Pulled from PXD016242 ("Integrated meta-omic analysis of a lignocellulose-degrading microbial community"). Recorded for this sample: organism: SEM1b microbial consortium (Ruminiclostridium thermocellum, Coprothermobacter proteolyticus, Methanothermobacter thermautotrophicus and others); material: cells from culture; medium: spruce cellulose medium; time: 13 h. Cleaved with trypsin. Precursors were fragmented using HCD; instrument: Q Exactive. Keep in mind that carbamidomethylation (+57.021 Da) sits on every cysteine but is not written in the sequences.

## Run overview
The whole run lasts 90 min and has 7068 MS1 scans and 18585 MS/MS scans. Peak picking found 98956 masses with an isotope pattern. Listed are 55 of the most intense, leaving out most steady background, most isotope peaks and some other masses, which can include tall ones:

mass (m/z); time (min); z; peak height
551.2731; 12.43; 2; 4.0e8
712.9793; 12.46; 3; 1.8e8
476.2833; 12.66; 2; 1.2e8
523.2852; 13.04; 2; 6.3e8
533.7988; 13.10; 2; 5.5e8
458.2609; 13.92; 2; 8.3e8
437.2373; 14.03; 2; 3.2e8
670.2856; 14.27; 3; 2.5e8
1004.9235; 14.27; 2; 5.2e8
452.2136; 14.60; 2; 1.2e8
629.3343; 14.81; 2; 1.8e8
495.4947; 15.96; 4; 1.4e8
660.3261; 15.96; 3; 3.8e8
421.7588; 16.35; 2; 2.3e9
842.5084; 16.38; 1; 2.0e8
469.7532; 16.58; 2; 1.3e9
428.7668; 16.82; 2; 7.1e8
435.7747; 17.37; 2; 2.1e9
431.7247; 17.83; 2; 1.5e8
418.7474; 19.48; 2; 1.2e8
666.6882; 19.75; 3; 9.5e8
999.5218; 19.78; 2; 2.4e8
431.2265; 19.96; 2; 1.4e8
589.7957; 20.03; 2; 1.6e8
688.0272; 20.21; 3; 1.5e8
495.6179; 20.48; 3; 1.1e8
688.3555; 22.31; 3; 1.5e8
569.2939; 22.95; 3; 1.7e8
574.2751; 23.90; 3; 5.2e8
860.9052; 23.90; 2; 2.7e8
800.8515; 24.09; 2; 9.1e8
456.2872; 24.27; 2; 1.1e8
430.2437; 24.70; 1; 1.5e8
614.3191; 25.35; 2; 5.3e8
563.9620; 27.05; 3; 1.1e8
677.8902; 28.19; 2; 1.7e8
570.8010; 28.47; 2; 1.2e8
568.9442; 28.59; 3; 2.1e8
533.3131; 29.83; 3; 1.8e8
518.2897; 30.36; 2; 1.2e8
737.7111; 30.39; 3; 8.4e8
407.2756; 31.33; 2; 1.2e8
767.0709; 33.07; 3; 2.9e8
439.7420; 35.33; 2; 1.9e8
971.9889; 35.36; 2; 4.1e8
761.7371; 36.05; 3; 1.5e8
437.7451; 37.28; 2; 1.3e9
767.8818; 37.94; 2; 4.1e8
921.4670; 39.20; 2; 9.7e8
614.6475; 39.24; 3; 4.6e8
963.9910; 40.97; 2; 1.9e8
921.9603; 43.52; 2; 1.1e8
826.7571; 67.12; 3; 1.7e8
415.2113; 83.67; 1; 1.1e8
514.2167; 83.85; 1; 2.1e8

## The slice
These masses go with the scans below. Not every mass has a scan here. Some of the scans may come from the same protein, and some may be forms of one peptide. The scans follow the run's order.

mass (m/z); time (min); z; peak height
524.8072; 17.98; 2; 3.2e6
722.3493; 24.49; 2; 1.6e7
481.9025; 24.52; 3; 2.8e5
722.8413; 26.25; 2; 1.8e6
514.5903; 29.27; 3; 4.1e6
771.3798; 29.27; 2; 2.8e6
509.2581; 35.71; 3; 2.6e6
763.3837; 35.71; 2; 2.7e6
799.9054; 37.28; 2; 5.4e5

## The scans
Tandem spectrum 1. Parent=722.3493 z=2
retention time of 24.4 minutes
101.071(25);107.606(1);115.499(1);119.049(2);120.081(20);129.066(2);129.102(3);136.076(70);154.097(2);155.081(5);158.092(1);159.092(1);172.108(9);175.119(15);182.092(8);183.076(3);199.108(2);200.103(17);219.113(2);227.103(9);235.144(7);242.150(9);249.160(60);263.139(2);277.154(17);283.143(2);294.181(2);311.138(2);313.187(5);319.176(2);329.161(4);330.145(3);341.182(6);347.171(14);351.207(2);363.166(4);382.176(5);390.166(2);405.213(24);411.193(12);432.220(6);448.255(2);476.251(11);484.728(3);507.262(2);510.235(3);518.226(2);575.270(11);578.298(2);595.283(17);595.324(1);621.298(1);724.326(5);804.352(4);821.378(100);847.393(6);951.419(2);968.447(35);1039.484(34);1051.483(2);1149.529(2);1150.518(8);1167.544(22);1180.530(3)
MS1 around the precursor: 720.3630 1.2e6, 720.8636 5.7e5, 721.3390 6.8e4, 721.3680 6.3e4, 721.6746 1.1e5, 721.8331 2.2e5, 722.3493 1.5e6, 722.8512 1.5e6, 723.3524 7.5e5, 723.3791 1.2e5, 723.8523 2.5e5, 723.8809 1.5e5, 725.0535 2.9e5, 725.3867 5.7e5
Proposed peptide: YIQAFPEYGAER (near certain)
Protein: Pyruvate/ketoisovalerate oxidoreductases common subunit gamma (COPRO5265_1199, B5Y9R0, Coprothermobacter proteolyticus)
Matched peaks: y1 175.12, y4 432.22, y5 595.28, y6 724.33, y7 821.38, y7^2 411.19, y8 968.45, y8^2 484.73, y9 1039.48, y10 1167.54, b2 277.15, b3 405.21, b4 476.25, y1-NH3 158.09, y7-NH3 804.35, y8-NH3 951.42, y10-H2O 1149.53, y10-NH3 1150.52, y10-H2O^2 575.27, b9-H2O 1051.48, a2 249.16, a4 448.26, GA internal 129.07, QA-CO internal 172.11, PE-CO internal 199.11, QA internal 200.10, AF internal 219.11, PE internal 227.10, IQ internal 242.15, IQA internal 313.19, QAF internal 347.17, PEY internal 390.17, PEYGA internal 518.23, imm. Q 101.07, imm. F 120.08, imm. Y 136.08

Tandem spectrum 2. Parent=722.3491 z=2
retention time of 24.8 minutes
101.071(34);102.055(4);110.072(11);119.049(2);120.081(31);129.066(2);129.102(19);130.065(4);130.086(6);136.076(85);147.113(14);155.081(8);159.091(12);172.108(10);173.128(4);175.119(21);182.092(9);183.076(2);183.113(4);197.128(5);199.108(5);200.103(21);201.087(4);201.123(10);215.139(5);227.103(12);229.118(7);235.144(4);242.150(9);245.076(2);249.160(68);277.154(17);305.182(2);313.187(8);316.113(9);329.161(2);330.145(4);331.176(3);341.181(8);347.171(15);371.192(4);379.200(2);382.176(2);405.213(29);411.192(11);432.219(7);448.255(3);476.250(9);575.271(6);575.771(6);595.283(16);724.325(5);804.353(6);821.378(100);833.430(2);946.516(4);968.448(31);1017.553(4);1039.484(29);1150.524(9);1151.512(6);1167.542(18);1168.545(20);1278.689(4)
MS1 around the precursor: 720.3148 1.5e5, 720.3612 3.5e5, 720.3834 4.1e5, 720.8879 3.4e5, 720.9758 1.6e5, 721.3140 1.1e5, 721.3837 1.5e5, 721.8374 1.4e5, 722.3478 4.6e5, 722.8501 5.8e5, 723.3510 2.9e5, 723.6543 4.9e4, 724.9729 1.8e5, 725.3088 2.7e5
The same precursor as scan 1 and at about the same time. Shared peaks include scan 1's y4, y5, y6, y7, y7^2, y8, y9 and y10.
Proposed peptide: YIQAFPEYGAER (near certain)
Protein: Pyruvate/ketoisovalerate oxidoreductases common subunit gamma (COPRO5265_1199, B5Y9R0, Coprothermobacter proteolyticus)
Matched peaks: y1 175.12, y4 432.22, y5 595.28, y6 724.33, y7 821.38, y7^2 411.19, y8 968.45, y9 1039.48, y10 1167.54, b2 277.15, b3 405.21, b4 476.25, y7-NH3 804.35, y10-NH3 1150.52, y10-H2O^2 575.27, a2 249.16, a4 448.26, GA internal 129.07, QA-CO internal 172.11, AE-H2O internal 183.08, PE-CO internal 199.11, QA internal 200.10, AE internal 201.09, PE internal 227.10, IQ internal 242.15, IQA internal 313.19, QAF internal 347.17, imm. Q 101.07, imm. E 102.06, imm. F 120.08, imm. Y 136.08, y10-H2O^2 13C 575.77, y10 13C 1168.55

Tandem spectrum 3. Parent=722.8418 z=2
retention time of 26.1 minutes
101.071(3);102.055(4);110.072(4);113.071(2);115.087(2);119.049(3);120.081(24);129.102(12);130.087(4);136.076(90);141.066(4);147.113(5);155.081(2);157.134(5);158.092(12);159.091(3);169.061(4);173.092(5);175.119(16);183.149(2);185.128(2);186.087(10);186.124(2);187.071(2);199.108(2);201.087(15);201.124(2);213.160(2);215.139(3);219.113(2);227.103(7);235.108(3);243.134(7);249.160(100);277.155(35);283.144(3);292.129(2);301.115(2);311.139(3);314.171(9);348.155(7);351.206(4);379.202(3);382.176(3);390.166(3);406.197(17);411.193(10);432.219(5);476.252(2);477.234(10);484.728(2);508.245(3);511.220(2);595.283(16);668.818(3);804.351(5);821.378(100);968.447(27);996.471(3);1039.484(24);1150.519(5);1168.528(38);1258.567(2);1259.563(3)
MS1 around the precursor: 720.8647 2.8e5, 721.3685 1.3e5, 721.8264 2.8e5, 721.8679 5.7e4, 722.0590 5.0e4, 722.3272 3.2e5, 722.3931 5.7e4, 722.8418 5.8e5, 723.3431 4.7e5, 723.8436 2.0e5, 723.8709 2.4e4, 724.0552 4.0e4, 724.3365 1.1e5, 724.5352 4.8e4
Compared with scan 1, the neutral mass is about 0.99 Da heavier. The peaks in common include scan 1's y1, y4, y5, y7, y7^2, y8, y8^2 and y9. Moved by the same mass: that scan's b3 to 406.20, b4 to 477.23, y10 to 1168.53.
Proposed peptide: YIQ[Deamidated]AFPEYGAER (near certain)
Protein: Pyruvate/ketoisovalerate oxidoreductases common subunit gamma (COPRO5265_1199, B5Y9R0, Coprothermobacter proteolyticus)
Matched peaks: y1 175.12, y4 432.22, y5 595.28, y7 821.38, y7^2 411.19, y8 968.45, y8^2 484.73, y9 1039.48, y10 1168.53, b2 277.16, b3 406.20, b4 477.23, y1-NH3 158.09, y7-NH3 804.35, y10-H2O 1150.52, a2 249.16, Q[Deamidated]A-CO internal 173.09, PE-CO internal 199.11, Q[Deamidated]A internal 201.09, IQ[Deamidated]-CO internal 215.14, AF internal 219.11, PE internal 227.10, IQ[Deamidated] internal 243.13, YGA internal 292.13, IQ[Deamidated]A internal 314.17, Q[Deamidated]AF internal 348.16, PEY internal 390.17, imm. E 102.06, imm. F 120.08, imm. Y 136.08

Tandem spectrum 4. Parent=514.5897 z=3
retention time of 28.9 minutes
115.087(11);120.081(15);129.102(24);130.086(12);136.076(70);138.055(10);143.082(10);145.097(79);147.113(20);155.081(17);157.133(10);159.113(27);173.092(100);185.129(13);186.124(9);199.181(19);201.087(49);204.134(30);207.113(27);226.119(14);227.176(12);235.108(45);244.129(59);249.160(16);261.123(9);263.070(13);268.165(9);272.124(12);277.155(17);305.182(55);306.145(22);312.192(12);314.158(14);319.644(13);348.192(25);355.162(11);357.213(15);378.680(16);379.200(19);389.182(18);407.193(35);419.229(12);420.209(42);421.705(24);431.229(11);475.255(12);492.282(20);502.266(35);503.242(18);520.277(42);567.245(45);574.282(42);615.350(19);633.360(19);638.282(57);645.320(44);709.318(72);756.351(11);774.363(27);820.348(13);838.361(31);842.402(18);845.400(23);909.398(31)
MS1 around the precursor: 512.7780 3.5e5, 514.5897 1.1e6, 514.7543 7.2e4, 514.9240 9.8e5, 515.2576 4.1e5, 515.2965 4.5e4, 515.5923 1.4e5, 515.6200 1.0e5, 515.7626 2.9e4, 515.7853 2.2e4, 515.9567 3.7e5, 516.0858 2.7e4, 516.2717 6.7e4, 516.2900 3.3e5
Proposed peptide: TAAYLLAEAAM[Oxidation]DTGK (near certain)
Protein: Pyruvate/ketoisovalerate oxidoreductases common subunit gamma (COPRO5265_1199, B5Y9R0, Coprothermobacter proteolyticus)
Matched peaks: y1 147.11, y2 204.13, y3 305.18, y4 420.21, y5 567.25, y6 638.28, y6^2 319.64, y7 709.32, y7^2 355.16, y8 838.36, y9 909.40, b2 173.09, b3 244.13, b4 407.19, b5 520.28, b6 633.36, y1-H2O 129.10, y1-NH3 130.09, y2-H2O 186.12, y6-CH4SO 574.28, y7-CH4SO 645.32, y8-CH4SO 774.36, y8-H2O 820.35, y9-CH4SO 845.40, b2-H2O 155.08, b3-H2O 226.12, b4-H2O 389.18, b5-H2O 502.27, b6-H2O 615.35, a2 145.10, a4 379.20, a5 492.28, AA-CO internal 115.09, AA internal 143.08, LA-CO internal 157.13, LA internal 185.13, LL-CO internal 199.18, AE internal 201.09, AY-CO internal 207.11, LL internal 227.18, AY internal 235.11, YL-CO internal 249.16, M[Oxidation]D internal 263.07, AEA internal 272.12, YL internal 277.16, AAY internal 306.15, AYL internal 348.19, AAYL internal 419.23, imm. Y 136.08

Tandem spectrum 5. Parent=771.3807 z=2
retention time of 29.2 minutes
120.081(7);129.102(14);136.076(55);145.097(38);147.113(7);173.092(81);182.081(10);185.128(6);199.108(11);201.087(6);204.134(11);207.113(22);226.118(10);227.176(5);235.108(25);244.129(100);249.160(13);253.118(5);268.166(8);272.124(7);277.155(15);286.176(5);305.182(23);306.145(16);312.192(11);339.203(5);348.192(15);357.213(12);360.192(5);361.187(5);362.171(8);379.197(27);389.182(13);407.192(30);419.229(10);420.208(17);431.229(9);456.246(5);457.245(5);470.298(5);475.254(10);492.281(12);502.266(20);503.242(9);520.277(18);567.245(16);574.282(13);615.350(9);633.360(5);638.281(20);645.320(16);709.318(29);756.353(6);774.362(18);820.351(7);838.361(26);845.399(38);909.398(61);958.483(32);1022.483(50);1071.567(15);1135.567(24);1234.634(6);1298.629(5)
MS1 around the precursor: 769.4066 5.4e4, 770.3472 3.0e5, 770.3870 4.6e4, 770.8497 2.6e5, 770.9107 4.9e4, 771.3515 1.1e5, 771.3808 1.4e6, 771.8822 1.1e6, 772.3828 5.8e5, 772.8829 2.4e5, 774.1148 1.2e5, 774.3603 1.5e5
The same neutral mass as scan 4, in a different charge state and at about the same time. Shared peaks include that scan's y2, y3, y4, y5, y6, y7, y8 and y9.
Proposed peptide: TAAYLLAEAAM[Oxidation]DTGK (near certain)
Protein: Pyruvate/ketoisovalerate oxidoreductases common subunit gamma (COPRO5265_1199, B5Y9R0, Coprothermobacter proteolyticus)
Matched peaks: y1 147.11, y2 204.13, y3 305.18, y4 420.21, y5 567.25, y6 638.28, y7 709.32, y8 838.36, y9 909.40, y10 1022.48, y11 1135.57, y12 1298.63, b2 173.09, b3 244.13, b4 407.19, b5 520.28, b6 633.36, y1-H2O 129.10, y6-CH4SO 574.28, y7-CH4SO 645.32, y8-CH4SO 774.36, y8-H2O 820.35, y9-CH4SO 845.40, y10-CH4SO 958.48, y11-CH4SO 1071.57, y12-CH4SO 1234.63, b3-H2O 226.12, b4-H2O 389.18, b5-H2O 502.27, b6-H2O 615.35, a2 145.10, a4 379.20, a5 492.28, LA internal 185.13, AE internal 201.09, AY-CO internal 207.11, LL internal 227.18, AY internal 235.11, YL-CO internal 249.16, AEA internal 272.12, YL internal 277.16, AAY internal 306.15, AYL internal 348.19, AAYL internal 419.23, imm. Y 136.08

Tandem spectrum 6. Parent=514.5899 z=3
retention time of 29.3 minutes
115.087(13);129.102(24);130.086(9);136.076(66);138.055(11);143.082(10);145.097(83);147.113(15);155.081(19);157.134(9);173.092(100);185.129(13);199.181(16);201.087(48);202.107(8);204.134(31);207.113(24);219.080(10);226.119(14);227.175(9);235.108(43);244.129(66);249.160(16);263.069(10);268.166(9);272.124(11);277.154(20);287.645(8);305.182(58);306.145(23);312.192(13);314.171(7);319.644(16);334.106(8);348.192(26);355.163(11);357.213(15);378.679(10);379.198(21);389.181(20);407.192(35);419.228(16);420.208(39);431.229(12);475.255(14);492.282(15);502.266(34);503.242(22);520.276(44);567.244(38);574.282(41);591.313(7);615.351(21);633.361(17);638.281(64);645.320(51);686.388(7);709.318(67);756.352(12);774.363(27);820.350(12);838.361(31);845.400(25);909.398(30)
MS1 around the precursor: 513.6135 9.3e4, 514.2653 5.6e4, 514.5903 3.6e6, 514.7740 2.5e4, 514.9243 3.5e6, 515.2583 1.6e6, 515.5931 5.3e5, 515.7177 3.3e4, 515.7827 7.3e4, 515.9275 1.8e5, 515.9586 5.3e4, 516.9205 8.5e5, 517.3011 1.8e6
Same precursor as scan 4 and at about the same time. Shared peaks include that scan's y4, y5, y6, y6^2, y7, y7^2, y8 and y9.
Proposed peptide: TAAYLLAEAAM[Oxidation]DTGK (near certain)
Protein: Pyruvate/ketoisovalerate oxidoreductases common subunit gamma (COPRO5265_1199, B5Y9R0, Coprothermobacter proteolyticus)
Matched peaks: y1 147.11, y2 204.13, y3 305.18, y4 420.21, y5 567.24, y6 638.28, y6^2 319.64, y7 709.32, y7^2 355.16, y8 838.36, y9 909.40, b2 173.09, b3 244.13, b4 407.19, b5 520.28, b6 633.36, y1-H2O 129.10, y1-NH3 130.09, y6-CH4SO 574.28, y6-CH4SO^2 287.65, y7-CH4SO 645.32, y8-CH4SO 774.36, y8-H2O 820.35, y9-CH4SO 845.40, b2-H2O 155.08, b3-H2O 226.12, b4-H2O 389.18, b5-H2O 502.27, b6-H2O 615.35, b7-H2O 686.39, a2 145.10, a4 379.20, a5 492.28, AA-CO internal 115.09, AA internal 143.08, LA-CO internal 157.13, LA internal 185.13, LL-CO internal 199.18, AE internal 201.09, AY-CO internal 207.11, AM[Oxidation] internal 219.08, LL internal 227.18, AY internal 235.11, YL-CO internal 249.16, M[Oxidation]D internal 263.07, AEA internal 272.12, YL internal 277.15, AAY internal 306.15, LAE internal 314.17, AM[Oxidation]D internal 334.11, AYL internal 348.19, AAYL internal 419.23, imm. Y 136.08

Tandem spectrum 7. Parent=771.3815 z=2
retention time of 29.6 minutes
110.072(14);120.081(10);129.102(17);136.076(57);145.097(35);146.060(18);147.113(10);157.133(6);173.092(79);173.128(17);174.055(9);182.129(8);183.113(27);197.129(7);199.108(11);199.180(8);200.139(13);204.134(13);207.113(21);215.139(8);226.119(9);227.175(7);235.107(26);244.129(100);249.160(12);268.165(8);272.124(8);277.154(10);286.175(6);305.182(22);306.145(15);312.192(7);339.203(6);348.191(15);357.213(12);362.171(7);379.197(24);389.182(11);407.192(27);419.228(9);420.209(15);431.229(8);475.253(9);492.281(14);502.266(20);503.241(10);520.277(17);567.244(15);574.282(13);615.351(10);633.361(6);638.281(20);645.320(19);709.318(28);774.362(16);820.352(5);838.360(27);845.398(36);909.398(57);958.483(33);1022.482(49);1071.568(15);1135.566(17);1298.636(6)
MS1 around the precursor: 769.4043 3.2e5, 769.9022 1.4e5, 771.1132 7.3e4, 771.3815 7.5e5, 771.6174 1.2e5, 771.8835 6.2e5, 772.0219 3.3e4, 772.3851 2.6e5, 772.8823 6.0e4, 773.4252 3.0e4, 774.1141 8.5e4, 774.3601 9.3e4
Same neutral mass as scan 6, in a different charge state and at about the same time. Shared peaks include scan 6's y2, y3, y4, y5, y6, y7, y8 and y9.
Proposed peptide: TAAYLLAEAAM[Oxidation]DTGK (near certain)
Protein: Pyruvate/ketoisovalerate oxidoreductases common subunit gamma (COPRO5265_1199, B5Y9R0, Coprothermobacter proteolyticus)
Matched peaks: y1 147.11, y2 204.13, y3 305.18, y4 420.21, y5 567.24, y6 638.28, y7 709.32, y8 838.36, y9 909.40, y10 1022.48, y11 1135.57, y12 1298.64, b2 173.09, b3 244.13, b4 407.19, b5 520.28, b6 633.36, y1-H2O 129.10, y6-CH4SO 574.28, y7-CH4SO 645.32, y8-CH4SO 774.36, y8-H2O 820.35, y9-CH4SO 845.40, y10-CH4SO 958.48, y11-CH4SO 1071.57, b3-H2O 226.12, b4-H2O 389.18, b5-H2O 502.27, b6-H2O 615.35, a2 145.10, a4 379.20, a5 492.28, LL-CO internal 199.18, AY-CO internal 207.11, LL internal 227.18, AY internal 235.11, YL-CO internal 249.16, AEA internal 272.12, YL internal 277.15, AAY internal 306.15, AYL internal 348.19, AAYL internal 419.23, imm. Y 136.08

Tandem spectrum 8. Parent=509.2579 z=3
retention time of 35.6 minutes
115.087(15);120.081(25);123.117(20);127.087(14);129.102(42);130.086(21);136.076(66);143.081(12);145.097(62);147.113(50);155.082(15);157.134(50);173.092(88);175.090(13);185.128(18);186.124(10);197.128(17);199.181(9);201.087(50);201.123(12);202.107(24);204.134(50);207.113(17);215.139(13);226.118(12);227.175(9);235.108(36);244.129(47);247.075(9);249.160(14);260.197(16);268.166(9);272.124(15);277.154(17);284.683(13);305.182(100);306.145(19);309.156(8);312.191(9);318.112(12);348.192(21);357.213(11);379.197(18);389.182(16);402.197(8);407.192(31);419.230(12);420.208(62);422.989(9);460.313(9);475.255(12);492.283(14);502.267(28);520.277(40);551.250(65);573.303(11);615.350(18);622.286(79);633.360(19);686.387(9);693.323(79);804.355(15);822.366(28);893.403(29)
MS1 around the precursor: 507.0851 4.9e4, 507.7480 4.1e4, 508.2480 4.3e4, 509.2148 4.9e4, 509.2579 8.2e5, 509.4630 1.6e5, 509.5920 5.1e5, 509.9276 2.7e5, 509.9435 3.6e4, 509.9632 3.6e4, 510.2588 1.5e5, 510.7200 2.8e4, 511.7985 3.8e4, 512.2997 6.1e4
Compared with scan 5, the neutral mass is about 15.99 Da lighter. The peaks in common include scan 5's b3, b4, b5, b6, y1, y2, y3 and y4. Moved by the same mass: scan 5's y5 to 551.25, y6 to 622.29, y7 to 693.32, y8 to 822.37, y9 to 893.40.
Proposed peptide: TAAYLLAEAAMDTGK (near certain)
Protein: Pyruvate/ketoisovalerate oxidoreductases common subunit gamma (COPRO5265_1199, B5Y9R0, Coprothermobacter proteolyticus)
Matched peaks: y1 147.11, y2 204.13, y3 305.18, y4 420.21, y5 551.25, y6 622.29, y7 693.32, y8 822.37, y9 893.40, b2 173.09, b3 244.13, b4 407.19, b5 520.28, b6 633.36, y1-H2O 129.10, y1-NH3 130.09, y2-H2O 186.12, y4-H2O 402.20, y8-H2O 804.36, b2-H2O 155.08, b3-H2O 226.12, b4-H2O 389.18, b5-H2O 502.27, b6-H2O 615.35, b7-H2O 686.39, a2 145.10, a4 379.20, a5 492.28, AA-CO internal 115.09, AA internal 143.08, LA-CO internal 157.13, LA internal 185.13, LL-CO internal 199.18, AE internal 201.09, AY-CO internal 207.11, LL internal 227.18, AY internal 235.11, MD internal 247.08, YL-CO internal 249.16, AEA internal 272.12, YL internal 277.15, AAY internal 306.15, AMD internal 318.11, AYL internal 348.19, AAYL internal 419.23, imm. Y 136.08

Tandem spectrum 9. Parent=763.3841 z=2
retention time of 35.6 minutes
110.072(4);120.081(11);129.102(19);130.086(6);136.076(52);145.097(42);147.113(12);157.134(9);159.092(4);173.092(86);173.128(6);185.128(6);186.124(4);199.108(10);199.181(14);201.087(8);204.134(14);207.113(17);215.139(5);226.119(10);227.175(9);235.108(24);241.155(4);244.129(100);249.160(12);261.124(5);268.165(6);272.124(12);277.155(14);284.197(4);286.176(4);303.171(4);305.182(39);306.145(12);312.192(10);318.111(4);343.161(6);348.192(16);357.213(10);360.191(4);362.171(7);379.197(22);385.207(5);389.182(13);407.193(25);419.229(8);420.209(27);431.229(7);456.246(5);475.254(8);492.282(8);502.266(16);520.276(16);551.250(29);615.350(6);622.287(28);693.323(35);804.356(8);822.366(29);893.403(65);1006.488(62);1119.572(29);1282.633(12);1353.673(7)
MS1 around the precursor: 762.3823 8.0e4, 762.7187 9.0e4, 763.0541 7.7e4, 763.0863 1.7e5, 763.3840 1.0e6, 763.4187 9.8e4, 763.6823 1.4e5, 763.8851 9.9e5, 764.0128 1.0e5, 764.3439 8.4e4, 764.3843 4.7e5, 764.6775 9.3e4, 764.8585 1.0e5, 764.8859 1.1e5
The same neutral mass as scan 8, in a different charge state and at about the same time. Shared peaks include that scan's y2, y3, y4, y5, y6, y7, y8 and y9.
Proposed peptide: TAAYLLAEAAMDTGK (near certain)
Protein: Pyruvate/ketoisovalerate oxidoreductases common subunit gamma (COPRO5265_1199, B5Y9R0, Coprothermobacter proteolyticus)
Matched peaks: y1 147.11, y2 204.13, y3 305.18, y4 420.21, y5 551.25, y6 622.29, y7 693.32, y8 822.37, y9 893.40, y10 1006.49, y11 1119.57, y12 1282.63, y13 1353.67, b2 173.09, b3 244.13, b4 407.19, b5 520.28, y1-H2O 129.10, y1-NH3 130.09, y2-H2O 186.12, y8-H2O 804.36, b3-H2O 226.12, b4-H2O 389.18, b5-H2O 502.27, b6-H2O 615.35, a2 145.10, a4 379.20, a5 492.28, LA-CO internal 157.13, LA internal 185.13, LL-CO internal 199.18, AE internal 201.09, AY-CO internal 207.11, LL internal 227.18, AY internal 235.11, YL-CO internal 249.16, AEA internal 272.12, YL internal 277.16, AAY internal 306.15, AMD internal 318.11, AEAA internal 343.16, AYL internal 348.19, LAEA internal 385.21, AAYL internal 419.23, imm. Y 136.08

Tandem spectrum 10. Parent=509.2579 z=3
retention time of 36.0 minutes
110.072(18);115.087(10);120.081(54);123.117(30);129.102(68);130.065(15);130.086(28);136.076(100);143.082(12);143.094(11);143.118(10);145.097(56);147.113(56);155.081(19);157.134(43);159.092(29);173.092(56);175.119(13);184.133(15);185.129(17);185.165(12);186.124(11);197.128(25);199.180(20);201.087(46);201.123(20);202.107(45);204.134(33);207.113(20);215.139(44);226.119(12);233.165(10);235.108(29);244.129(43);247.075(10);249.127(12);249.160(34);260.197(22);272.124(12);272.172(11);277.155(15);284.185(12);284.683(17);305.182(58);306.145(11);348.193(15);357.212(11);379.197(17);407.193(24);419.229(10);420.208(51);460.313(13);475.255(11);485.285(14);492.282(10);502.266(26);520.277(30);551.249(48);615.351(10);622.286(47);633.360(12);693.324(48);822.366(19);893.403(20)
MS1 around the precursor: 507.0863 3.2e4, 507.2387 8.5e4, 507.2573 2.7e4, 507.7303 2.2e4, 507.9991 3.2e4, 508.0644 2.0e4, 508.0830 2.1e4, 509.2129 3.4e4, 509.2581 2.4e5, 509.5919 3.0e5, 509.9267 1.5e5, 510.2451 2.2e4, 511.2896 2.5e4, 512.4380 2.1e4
The same precursor as scan 8 and at about the same time. Shared peaks include scan 8's y2, y3, y4, y5, y6, y7, y8 and y9.
Proposed peptide: TAAYLLAEAAMDTGK (near certain)
Protein: Pyruvate/ketoisovalerate oxidoreductases common subunit gamma (COPRO5265_1199, B5Y9R0, Coprothermobacter proteolyticus)
Matched peaks: y1 147.11, y2 204.13, y3 305.18, y4 420.21, y5 551.25, y6 622.29, y7 693.32, y8 822.37, y9 893.40, b2 173.09, b3 244.13, b4 407.19, b5 520.28, b6 633.36, y1-H2O 129.10, y1-NH3 130.09, y2-H2O 186.12, b2-H2O 155.08, b3-H2O 226.12, b5-H2O 502.27, b6-H2O 615.35, a2 145.10, a4 379.20, a5 492.28, AA-CO internal 115.09, AA internal 143.08, LA-CO internal 157.13, LA internal 185.13, AE internal 201.09, AY-CO internal 207.11, AY internal 235.11, MD internal 247.08, YL-CO internal 249.16, AEA internal 272.12, YL internal 277.16, AAY internal 306.15, AYL internal 348.19, AAYL internal 419.23, imm. Y 136.08

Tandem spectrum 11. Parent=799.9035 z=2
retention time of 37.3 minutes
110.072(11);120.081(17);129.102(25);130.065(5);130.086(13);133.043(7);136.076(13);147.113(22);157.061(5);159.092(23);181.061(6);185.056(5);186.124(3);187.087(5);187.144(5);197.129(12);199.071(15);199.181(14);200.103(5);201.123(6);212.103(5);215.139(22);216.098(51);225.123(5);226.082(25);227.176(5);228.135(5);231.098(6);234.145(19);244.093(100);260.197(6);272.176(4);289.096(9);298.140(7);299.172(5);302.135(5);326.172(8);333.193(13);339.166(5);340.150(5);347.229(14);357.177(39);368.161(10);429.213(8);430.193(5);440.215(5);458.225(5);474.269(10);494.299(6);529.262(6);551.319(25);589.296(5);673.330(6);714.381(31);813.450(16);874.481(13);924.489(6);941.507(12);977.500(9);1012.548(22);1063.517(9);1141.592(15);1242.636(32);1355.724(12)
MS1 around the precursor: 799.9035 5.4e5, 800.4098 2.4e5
Proposed peptide: NEITEAQVYGFLSK (very likely)
Protein: Integral membrane protein (COPRO5265_1100, B5Y9G4, Coprothermobacter proteolyticus)
Matched peaks: y1 147.11, y2 234.15, y3 347.23, y4 494.30, y5 551.32, y6 714.38, y7 813.45, y8 941.51, y9 1012.55, y10 1141.59, y11 1242.64, y12 1355.72, b2 244.09, b3 357.18, b4 458.23, y1-H2O 129.10, y1-NH3 130.09, y8-NH3 924.49, b2-H2O 226.08, b3-H2O 339.17, b3-NH3 340.15, b4-H2O 440.22, a2 216.10, IT-CO internal 187.14, IT-H2O internal 197.13, AQ internal 200.10, LS internal 201.12, IT internal 215.14, QV internal 228.14, TE internal 231.10, AQV internal 299.17, TEA internal 302.14, YGF internal 368.16, TEAQ internal 430.19, imm. F 120.08, imm. Y 136.08

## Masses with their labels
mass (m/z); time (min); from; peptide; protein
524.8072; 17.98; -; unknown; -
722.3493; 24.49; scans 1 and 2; YIQAFPEYGAER; Pyruvate/ketoisovalerate oxidoreductases common subunit gamma (B5Y9R0)
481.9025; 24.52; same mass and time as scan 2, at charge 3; YIQAFPEYGAER; Pyruvate/ketoisovalerate oxidoreductases common subunit gamma (B5Y9R0)
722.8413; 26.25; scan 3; YIQ[Deamidated]AFPEYGAER; Pyruvate/ketoisovalerate oxidoreductases common subunit gamma (B5Y9R0)
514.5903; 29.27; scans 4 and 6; TAAYLLAEAAM[Oxidation]DTGK; Pyruvate/ketoisovalerate oxidoreductases common subunit gamma (B5Y9R0)
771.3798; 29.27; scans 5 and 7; TAAYLLAEAAM[Oxidation]DTGK; Pyruvate/ketoisovalerate oxidoreductases common subunit gamma (B5Y9R0)
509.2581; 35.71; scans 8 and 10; TAAYLLAEAAMDTGK; Pyruvate/ketoisovalerate oxidoreductases common subunit gamma (B5Y9R0)
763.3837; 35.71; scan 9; TAAYLLAEAAMDTGK; Pyruvate/ketoisovalerate oxidoreductases common subunit gamma (B5Y9R0)
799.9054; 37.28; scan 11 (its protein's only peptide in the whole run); NEITEAQVYGFLSK; Integral membrane protein (B5Y9G4) (rests on one peptide)

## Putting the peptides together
- Scans 1, 2, 3, 4, 5, 6, 7, 8, 9 and 10: 2 peptides of Pyruvate/ketoisovalerate oxidoreductases common subunit gamma (COPRO5265_1199, B5Y9R0, Coprothermobacter proteolyticus). These scans cover residues 19-45 of its 190 residues.